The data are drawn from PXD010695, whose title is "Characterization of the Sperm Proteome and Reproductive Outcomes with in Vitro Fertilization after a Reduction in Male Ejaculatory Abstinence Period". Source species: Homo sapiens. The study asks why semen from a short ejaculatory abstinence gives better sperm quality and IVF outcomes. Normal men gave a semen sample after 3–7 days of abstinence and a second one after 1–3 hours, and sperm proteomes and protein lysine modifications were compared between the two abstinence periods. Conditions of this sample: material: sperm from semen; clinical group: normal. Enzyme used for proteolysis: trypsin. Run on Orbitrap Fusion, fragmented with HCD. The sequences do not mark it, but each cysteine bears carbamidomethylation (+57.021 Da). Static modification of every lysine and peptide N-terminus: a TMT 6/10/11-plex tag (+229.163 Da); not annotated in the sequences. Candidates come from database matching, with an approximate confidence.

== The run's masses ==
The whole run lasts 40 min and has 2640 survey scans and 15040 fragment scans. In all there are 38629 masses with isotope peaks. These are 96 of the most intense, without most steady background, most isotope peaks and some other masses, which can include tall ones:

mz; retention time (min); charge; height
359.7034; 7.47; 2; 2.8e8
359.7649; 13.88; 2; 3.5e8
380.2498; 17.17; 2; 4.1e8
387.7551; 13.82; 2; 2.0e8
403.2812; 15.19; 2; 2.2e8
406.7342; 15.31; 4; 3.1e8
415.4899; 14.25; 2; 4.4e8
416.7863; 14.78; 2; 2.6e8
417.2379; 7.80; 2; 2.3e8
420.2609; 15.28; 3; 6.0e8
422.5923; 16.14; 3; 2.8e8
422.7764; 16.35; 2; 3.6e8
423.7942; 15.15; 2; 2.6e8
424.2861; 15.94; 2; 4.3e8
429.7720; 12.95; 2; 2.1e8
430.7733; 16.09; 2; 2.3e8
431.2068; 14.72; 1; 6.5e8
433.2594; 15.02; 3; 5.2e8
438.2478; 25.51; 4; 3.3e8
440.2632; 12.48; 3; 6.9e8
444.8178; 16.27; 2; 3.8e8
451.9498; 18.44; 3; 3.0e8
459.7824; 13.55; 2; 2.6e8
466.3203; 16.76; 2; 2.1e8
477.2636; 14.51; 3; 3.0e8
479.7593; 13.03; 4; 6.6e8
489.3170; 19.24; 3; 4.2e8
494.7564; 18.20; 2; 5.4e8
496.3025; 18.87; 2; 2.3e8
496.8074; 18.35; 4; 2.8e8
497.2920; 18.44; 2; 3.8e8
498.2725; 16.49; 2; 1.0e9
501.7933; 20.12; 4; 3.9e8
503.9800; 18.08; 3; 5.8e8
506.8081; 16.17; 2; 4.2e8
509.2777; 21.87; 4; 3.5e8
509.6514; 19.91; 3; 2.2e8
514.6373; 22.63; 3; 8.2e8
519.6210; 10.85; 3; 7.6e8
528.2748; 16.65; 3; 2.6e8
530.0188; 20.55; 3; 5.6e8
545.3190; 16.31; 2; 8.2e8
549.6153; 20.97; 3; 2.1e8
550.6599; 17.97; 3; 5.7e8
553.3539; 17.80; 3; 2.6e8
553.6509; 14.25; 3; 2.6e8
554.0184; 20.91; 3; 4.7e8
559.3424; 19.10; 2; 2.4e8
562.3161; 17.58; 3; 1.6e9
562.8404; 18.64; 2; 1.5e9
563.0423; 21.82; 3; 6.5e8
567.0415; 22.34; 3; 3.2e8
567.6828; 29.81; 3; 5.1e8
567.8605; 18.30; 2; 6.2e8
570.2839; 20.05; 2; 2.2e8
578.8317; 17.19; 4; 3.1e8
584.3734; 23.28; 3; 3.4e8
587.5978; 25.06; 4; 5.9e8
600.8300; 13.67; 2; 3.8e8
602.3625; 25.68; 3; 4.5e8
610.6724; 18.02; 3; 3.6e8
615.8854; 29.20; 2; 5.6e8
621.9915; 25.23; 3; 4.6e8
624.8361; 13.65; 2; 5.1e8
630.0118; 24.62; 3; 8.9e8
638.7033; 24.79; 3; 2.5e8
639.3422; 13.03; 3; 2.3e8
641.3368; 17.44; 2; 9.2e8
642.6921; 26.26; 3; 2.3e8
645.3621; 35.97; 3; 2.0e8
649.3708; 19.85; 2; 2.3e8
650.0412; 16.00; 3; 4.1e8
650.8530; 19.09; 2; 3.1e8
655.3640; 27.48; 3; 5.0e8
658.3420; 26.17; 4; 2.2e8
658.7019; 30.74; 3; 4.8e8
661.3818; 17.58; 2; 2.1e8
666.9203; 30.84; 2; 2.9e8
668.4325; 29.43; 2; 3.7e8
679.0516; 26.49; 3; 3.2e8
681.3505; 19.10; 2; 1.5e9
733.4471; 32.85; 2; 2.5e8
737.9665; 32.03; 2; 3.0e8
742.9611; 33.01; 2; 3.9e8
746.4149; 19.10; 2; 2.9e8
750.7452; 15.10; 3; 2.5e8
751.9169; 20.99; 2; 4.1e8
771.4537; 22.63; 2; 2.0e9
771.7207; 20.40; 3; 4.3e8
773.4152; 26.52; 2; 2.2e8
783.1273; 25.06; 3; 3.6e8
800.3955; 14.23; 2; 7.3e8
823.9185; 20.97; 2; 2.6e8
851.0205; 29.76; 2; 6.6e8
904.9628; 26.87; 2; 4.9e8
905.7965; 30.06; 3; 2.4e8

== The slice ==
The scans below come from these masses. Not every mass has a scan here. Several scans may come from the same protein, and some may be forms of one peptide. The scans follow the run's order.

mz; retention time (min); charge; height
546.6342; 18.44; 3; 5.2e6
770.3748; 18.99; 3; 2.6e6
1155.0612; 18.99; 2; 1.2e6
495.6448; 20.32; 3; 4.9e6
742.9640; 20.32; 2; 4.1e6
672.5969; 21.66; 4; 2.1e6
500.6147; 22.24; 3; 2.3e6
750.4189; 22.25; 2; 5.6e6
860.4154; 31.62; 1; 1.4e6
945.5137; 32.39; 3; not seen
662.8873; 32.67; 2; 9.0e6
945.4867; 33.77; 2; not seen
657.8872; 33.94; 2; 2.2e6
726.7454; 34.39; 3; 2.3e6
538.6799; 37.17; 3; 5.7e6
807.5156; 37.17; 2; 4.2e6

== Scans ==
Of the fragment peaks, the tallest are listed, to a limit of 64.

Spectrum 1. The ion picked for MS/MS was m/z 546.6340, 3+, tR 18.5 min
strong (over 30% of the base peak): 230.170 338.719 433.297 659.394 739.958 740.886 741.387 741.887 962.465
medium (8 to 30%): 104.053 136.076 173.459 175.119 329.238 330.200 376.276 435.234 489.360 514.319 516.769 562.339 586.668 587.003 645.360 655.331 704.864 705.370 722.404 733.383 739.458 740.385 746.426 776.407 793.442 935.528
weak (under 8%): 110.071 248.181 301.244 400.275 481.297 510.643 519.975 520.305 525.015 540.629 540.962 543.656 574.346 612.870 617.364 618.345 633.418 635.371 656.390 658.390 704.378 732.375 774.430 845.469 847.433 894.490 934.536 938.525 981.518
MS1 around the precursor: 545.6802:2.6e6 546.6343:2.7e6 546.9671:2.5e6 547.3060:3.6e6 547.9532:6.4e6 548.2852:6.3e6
Best candidate: VANMMADSGKR
Confidence in the match: very strong, 99%
Protein: Phospholipase B-like 1 (PLBD1, Q6P4A8)
Annotated peaks: immonium M 104.053 | y1 175.119 | whole tag 230.170 | a1 301.244 | b1 329.238 | y4++ 338.719 | b2 400.275 | b3 514.319 | precursor-H2O+++ 540.629 | precursor-NH3+++ 540.962 | a4 617.364 | b4 645.360 | y10++ 655.331 | y5-NH3 774.430 | b5 776.407 | y6-NH3 845.469 | b6 847.433 | b7 962.465

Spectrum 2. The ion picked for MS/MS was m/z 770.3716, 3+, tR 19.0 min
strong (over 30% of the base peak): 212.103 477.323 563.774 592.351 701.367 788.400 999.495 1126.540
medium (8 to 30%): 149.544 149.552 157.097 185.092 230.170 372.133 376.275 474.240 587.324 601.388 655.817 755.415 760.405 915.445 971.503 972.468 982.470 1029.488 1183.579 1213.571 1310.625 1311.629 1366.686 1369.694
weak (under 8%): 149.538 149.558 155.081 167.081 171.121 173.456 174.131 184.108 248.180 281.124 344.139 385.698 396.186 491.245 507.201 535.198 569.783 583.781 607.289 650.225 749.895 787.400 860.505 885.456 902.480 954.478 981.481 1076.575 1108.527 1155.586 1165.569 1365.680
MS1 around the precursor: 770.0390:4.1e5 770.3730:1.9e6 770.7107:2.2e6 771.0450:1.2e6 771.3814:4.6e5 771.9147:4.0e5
Best candidate: EDLNSPNPSPGGCYDTK
Confidence in the match: strong, 90%
Protein: Phospholipase B-like 1 (PLBD1, Q6P4A8)
Annotated peaks: int(PG) 155.081 | int(SP-CO) 157.097 | int(SP-H2O) 167.081 | int(PN-CO) 184.108 | int(SP) 185.092 | int(PN) 212.103 | whole tag 230.170 | int(PGGC) 372.133 | y1 376.275 | int(SPNP) 396.186 | b2 474.240 | y2 477.323 | int(PGGCY) 535.198 | y8++ 563.774 | b3 587.324 | y3 592.351 | y9++ 607.289 | int(PGGCYD) 650.225 | y10++ 655.817 | b4 701.367 | y4 755.415 | a5 760.405 | b5 788.400 | b6 885.456 | y5 915.445 | a7 971.503 | y6 972.468 | b7-H2O 981.481 | b7-NH3 982.470 | b7 999.495 | y7 1029.488 | y8-H2O 1108.527 | y8 1126.540 | a9 1155.586 | b9-H2O 1165.569 | b9 1183.579 | y9 1213.571 | y10 1310.625 | y10 isotope 1311.629

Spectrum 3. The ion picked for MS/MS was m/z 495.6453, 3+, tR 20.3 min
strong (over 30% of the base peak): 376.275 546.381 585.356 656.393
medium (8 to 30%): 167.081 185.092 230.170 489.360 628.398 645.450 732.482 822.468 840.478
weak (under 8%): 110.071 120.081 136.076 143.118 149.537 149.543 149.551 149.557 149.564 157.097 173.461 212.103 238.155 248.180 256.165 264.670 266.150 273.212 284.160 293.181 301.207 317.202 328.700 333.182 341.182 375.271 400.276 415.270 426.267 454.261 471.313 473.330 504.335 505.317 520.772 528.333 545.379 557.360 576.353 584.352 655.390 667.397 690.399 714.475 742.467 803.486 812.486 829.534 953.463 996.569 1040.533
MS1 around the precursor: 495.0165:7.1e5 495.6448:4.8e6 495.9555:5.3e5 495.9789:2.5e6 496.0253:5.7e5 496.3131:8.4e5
Best candidate: AVAGGAPSVGIK
Confidence in the match: very strong, 99%
Protein: Proteasome subunit alpha type-2 (PSMA2, P25787)
Annotated peaks: int(VG) 157.097 | int(PS-H2O) 167.081 | int(PS) 185.092 | whole tag 230.170 | int(PSV-H2O) 266.150 | a1 273.212 | int(PSV) 284.160 | b1 301.207 | int(PSVG) 341.182 | y1 376.275 | b2 400.276 | y6++ 415.270 | b3 471.313 | y2 489.360 | b4 528.333 | y3 546.381 | a5 557.360 | y11-NH3++ 584.352 | b5 585.356 | a6 628.398 | y4 645.450 | b6 656.393 | y5-H2O 714.475 | y5 732.482 | a8 812.486 | b8-H2O 822.468 | y6 829.534 | b8 840.478 | b10 996.569

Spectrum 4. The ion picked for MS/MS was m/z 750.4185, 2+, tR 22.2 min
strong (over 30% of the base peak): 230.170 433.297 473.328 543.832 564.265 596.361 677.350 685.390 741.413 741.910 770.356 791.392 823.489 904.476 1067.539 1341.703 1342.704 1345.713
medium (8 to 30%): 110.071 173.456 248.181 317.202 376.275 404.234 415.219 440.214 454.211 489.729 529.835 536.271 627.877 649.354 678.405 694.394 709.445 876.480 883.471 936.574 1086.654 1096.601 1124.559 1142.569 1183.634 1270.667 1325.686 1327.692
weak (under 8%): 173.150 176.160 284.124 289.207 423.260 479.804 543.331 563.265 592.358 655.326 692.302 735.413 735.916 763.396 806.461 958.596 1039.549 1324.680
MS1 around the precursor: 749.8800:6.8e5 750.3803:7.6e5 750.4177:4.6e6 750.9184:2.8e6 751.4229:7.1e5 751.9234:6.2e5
Best candidate: SSCINLYGK
Confidence in the match: very strong, 99%
Protein: Maestro heat-like repeat-containing protein family member 7 (MROH7, Q68CQ1)
Annotated peaks: whole tag 230.170 | a1 289.207 | b1 317.202 | y1 376.275 | b2 404.234 | y2 433.297 | a3 536.271 | b3 564.265 | y3 596.361 | a4 649.354 | b4 677.350 | y4 709.445 | precursor-H2O++ 741.413 | precursor-NH3++ 741.910 | a5 763.396 | b5 791.392 | y5-NH3 806.461 | y5 823.489 | a6 876.480 | b6 904.476 | y6 936.574 | a7 1039.549 | b7 1067.539 | y7 1096.601 | b8 1124.559 | y8 1183.634

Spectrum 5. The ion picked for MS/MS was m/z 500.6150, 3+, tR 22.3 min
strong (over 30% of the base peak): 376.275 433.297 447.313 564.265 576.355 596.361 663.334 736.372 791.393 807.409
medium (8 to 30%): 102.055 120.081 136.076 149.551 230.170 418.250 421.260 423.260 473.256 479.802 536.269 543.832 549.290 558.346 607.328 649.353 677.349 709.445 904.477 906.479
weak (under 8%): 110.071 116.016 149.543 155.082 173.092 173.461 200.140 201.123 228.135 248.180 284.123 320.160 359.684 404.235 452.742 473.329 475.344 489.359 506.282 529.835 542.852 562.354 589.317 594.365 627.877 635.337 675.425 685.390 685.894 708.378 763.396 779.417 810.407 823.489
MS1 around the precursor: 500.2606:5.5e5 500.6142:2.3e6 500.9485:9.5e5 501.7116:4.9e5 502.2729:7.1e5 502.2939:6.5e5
Same neutral mass as scan 4, in a different charge state and at about the same time. Shared peaks include that scan's b4, b5, b6, y1, y2, y3, y4 and y5.
Best candidate: SSCINLYGK
Confidence in the match: very strong, 99%
Protein: Maestro heat-like repeat-containing protein family member 7 (MROH7, Q68CQ1)
Annotated peaks: immonium Y 136.076 | int(IN-CO) 200.140 | int(IN) 228.135 | whole tag 230.170 | y1 376.275 | b2 404.235 | y2 433.297 | a3 536.269 | b3 564.265 | y3 596.361 | a4 649.353 | b4 677.349 | y4 709.445 | a5 763.396 | b5 791.393 | y5 823.489 | b6 904.477

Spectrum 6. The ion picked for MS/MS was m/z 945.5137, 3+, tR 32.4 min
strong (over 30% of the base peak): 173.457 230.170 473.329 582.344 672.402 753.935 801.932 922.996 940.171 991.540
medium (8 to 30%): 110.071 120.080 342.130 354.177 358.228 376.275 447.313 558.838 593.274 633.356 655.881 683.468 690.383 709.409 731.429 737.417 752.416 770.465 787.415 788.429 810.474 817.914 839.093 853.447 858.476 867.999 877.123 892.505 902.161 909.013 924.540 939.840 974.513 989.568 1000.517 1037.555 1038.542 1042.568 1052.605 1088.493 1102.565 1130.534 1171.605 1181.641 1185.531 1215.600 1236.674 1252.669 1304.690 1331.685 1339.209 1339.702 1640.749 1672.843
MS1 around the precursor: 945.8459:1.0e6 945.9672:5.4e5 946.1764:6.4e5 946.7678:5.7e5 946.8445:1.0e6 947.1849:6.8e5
Best candidate: TDKELAVQYLNTFYGCPK
Confidence in the match: very strong, 99%
Protein: 72 kDa type IV collagenase (MMP2, P08253)
Annotated peaks: immonium F 120.080 | whole tag 230.170 | y1 376.275 | y2 473.329 | b6++ 558.838 | y3 633.356 | b8++ 672.402 | y4 690.383 | b9++ 753.935 | b10++ 810.474 | y5 853.447 | b12-H2O++ 909.013 | precursor-NH3+++ 939.840 | precursor-NH3+++ isotope 940.171 | y6 1000.517 | y8 1215.600 | y17++ 1252.669

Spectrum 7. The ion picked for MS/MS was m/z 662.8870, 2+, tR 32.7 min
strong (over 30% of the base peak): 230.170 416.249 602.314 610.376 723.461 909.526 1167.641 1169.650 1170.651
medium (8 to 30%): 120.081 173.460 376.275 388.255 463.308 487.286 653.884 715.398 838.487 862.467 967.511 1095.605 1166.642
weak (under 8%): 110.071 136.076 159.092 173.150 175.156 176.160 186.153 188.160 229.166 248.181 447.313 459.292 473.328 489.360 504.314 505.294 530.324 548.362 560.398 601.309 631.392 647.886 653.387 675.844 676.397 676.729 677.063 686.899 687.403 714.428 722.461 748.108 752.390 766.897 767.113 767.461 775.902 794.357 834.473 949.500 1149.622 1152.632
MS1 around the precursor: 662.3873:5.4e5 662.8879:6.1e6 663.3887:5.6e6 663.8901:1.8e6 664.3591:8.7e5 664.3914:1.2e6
Best candidate: WADIFSK
Confidence in the match: very strong, 99%
Protein: Phospholipase B-like 1 (PLBD1, Q6P4A8)
Annotated peaks: immonium F 120.081 | immonium W 159.092 | whole tag 230.170 | y1 376.275 | a1 388.255 | b1 416.249 | a2 459.292 | y2 463.308 | b2 487.286 | b3 602.314 | y3 610.376 | precursor-H2O++ 653.884 | a4 687.403 | b4 715.398 | y4 723.461 | a5 834.473 | y5 838.487 | b5 862.467 | y6 909.526 | b6 949.500

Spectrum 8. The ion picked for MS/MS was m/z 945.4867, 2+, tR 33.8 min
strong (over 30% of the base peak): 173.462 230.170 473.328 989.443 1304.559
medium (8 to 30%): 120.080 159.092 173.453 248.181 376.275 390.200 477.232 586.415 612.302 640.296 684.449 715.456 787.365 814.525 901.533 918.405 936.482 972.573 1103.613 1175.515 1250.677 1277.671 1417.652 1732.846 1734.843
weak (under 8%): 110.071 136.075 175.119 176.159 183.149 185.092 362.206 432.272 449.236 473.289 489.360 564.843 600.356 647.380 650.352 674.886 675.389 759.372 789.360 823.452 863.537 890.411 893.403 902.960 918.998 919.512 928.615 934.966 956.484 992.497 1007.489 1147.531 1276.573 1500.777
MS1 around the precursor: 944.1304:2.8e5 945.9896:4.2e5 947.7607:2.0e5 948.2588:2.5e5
Best candidate: CSYFMAWELPK
Confidence in the match: very strong, 99%
Protein: Maestro heat-like repeat-containing protein family member 7 (MROH7, Q68CQ1)
Annotated peaks: immonium F 120.080 | immonium Y 136.075 | immonium W 159.092 | whole tag 230.170 | a1 362.206 | y1 376.275 | b1 390.200 | a2 449.236 | y2 473.328 | b2 477.232 | y3 586.415 | a3 612.302 | b3 640.296 | y4 715.456 | a4 759.372 | b4 787.365 | a5 890.411 | y5 901.533 | b5 918.405 | precursor-H2O++ 936.482 | y6 972.573 | b6 989.443 | y7 1103.613 | a7 1147.531 | b7 1175.515 | y8 1250.677 | a8 1276.573 | b8 1304.559 | b9 1417.652 | y10 1500.777

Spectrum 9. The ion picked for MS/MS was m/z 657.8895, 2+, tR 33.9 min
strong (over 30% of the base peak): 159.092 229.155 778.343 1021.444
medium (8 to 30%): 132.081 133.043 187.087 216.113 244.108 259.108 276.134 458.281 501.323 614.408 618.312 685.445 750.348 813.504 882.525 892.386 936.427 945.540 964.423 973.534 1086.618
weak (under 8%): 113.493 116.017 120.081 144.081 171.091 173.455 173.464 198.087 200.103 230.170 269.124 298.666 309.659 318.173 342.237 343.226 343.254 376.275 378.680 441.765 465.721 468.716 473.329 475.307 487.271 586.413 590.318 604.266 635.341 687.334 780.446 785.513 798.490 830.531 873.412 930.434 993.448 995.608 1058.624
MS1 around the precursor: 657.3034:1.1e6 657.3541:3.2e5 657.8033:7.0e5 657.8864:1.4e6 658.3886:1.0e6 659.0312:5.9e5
Best candidate: TGILAQCLPL
Confidence in the match: very strong, 99%
Protein: Leucine-rich colipase-like protein 1 (LRCOL1, A6NCL2)
Annotated peaks: immonium C(cam) 133.043 | y2 229.155 | whole tag 230.170 | y3 342.237 | a3 473.329 | b3 501.323 | a4 586.413 | b4 614.408 | b5 685.445 | a6 785.513 | b6 813.504 | a7 945.540 | b7 973.534 | a8 1058.624 | b8 1086.618

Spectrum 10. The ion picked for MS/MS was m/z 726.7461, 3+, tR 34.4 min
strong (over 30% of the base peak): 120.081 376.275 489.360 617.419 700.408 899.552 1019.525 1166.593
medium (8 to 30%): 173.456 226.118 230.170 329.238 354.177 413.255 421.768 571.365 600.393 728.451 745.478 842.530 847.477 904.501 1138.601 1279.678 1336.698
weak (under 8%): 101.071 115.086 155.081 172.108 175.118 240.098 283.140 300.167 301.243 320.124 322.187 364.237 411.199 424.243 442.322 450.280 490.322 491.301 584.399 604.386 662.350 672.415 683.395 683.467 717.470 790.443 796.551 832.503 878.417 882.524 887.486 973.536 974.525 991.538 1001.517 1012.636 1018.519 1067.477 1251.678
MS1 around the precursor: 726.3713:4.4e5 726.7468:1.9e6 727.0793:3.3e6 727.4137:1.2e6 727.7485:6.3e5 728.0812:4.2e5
Best candidate: VIEEFGDFLGPQQIK
Confidence in the match: very strong, 99%
Protein: Maestro heat-like repeat-containing protein family member 7 (MROH7, Q68CQ1)
Annotated peaks: immonium Q 101.071 | immonium F 120.081 | int(GP) 155.081 | int(PQ) 226.118 | whole tag 230.170 | int(GPQ) 283.140 | a1 301.243 | int(FGD) 320.124 | b1 329.238 | int(PQQ) 354.177 | y1 376.275 | int(GPQQ) 411.199 | y5-NH3++ 413.255 | y5++ 421.768 | b2 442.322 | y6++ 450.280 | y2 489.360 | b3 571.365 | y3-NH3 600.393 | y3 617.419 | a4 672.415 | b4 700.408 | y4-NH3 728.451 | y4 745.478 | y5 842.530 | b5 847.477 | y6-NH3 882.524 | y6 899.552 | b6 904.501 | b7-H2O 1001.517 | y7 1012.636 | b7 1019.525 | a8 1138.601 | b8 1166.593 | a9 1251.678 | b9 1279.678 | b10 1336.698

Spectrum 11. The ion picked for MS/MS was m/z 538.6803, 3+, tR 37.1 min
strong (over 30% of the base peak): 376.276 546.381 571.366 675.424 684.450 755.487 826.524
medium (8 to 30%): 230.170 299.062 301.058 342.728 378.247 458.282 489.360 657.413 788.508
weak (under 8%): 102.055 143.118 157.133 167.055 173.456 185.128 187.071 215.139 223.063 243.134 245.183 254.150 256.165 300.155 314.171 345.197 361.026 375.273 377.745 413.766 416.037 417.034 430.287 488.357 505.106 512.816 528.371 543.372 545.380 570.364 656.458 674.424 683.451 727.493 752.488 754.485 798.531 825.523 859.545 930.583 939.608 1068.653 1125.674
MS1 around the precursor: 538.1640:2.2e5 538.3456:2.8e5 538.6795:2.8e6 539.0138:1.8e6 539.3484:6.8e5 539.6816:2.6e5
Best candidate: DLLLAALEGLK
Confidence in the match: very strong, 99%
Protein: Maestro heat-like repeat-containing protein family member 7 (MROH7, Q68CQ1)
Annotated peaks: immonium E 102.055 | int(LA-CO) 157.133 | int(LA) 185.128 | int(EG) 187.071 | int(LE-CO) 215.139 | whole tag 230.170 | int(LE) 243.134 | y2++ 245.183 | int(LAA) 256.165 | int(LEG) 300.155 | int(ALE) 314.171 | b1 345.197 | y1 376.276 | a2 430.287 | b2 458.282 | y2 489.360 | y3-H2O 528.371 | a3 543.372 | y3 546.381 | y9-NH3++ 570.364 | b3 571.366 | a4 656.458 | y4-H2O 657.413 | y4 675.424 | b4 684.450 | a5 727.493 | b5 755.487 | y5 788.508 | a6 798.531 | b6 826.524 | y6 859.545 | y7 930.583 | b7 939.608 | b8 1068.653 | b9 1125.674

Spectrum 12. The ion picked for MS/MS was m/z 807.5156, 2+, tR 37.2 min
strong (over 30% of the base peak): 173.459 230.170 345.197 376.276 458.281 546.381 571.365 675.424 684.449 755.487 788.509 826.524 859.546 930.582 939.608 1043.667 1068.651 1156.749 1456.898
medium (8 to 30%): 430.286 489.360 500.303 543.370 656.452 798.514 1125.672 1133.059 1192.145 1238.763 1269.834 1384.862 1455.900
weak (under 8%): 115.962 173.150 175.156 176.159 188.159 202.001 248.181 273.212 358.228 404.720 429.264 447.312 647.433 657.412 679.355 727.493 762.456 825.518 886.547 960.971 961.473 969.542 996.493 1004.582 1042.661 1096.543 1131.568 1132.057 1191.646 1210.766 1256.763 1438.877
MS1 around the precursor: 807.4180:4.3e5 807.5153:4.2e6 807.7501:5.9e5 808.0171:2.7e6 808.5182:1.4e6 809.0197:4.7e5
Same neutral mass as scan 11, at another charge and at about the same time. The peaks in common include that scan's b9, y1, y2, y3, y4, y5, y6 and y7.
Best candidate: DLLLAALEGLK
Confidence in the match: very strong, 99%
Protein: Maestro heat-like repeat-containing protein family member 7 (MROH7, Q68CQ1)
Annotated peaks: whole tag 230.170 | b1 345.197 | y1 376.276 | a2 430.286 | b2 458.281 | y2 489.360 | a3 543.370 | y3 546.381 | b3 571.365 | a4 656.452 | y4-H2O 657.412 | y4 675.424 | b4 684.449 | a5 727.493 | b5 755.487 | y5 788.509 | precursor-H2O++ 798.514 | b6 826.524 | y6 859.546 | y7 930.582 | b7 939.608 | y8 1043.667 | b8 1068.651 | b9 1125.672 | y9 1156.749 | a10 1210.766 | b10 1238.763 | y10 1269.834

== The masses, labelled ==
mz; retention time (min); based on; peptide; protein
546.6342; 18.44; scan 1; VANMMADSGKR; PLBD1
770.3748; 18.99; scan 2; EDLNSPNPSPGGCYDTK; PLBD1
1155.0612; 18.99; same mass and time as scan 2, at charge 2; EDLNSPNPSPGGCYDTK; PLBD1
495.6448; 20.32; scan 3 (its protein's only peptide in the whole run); AVAGGAPSVGIK; PSMA2 (rests on one peptide)
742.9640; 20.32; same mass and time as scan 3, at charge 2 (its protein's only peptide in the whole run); AVAGGAPSVGIK; PSMA2 (rests on one peptide)
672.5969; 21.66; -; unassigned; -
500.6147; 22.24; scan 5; SSCINLYGK; MROH7
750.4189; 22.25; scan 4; SSCINLYGK; MROH7
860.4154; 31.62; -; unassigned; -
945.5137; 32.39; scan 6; TDKELAVQYLNTFYGCPK; MMP2
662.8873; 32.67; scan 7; WADIFSK; PLBD1
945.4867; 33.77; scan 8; CSYFMAWELPK; MROH7
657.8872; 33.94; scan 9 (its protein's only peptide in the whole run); TGILAQCLPL; LRCOL1 (rests on one peptide)
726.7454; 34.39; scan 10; VIEEFGDFLGPQQIK; MROH7
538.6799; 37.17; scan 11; DLLLAALEGLK; MROH7
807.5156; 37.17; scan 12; DLLLAALEGLK; MROH7

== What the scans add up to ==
- Scans 1, 2 and 7: 3 peptides of Phospholipase B-like 1 (PLBD1, Q6P4A8). These scans cover residues 328-345 and 477-493 of its 553 residues.
- Scans 4, 5, 8, 10, 11 and 12: 4 peptides of Maestro heat-like repeat-containing protein family member 7 (MROH7, Q68CQ1). These scans cover residues 681-706, 1102-1110 and 1156-1166 of its 1323 residues.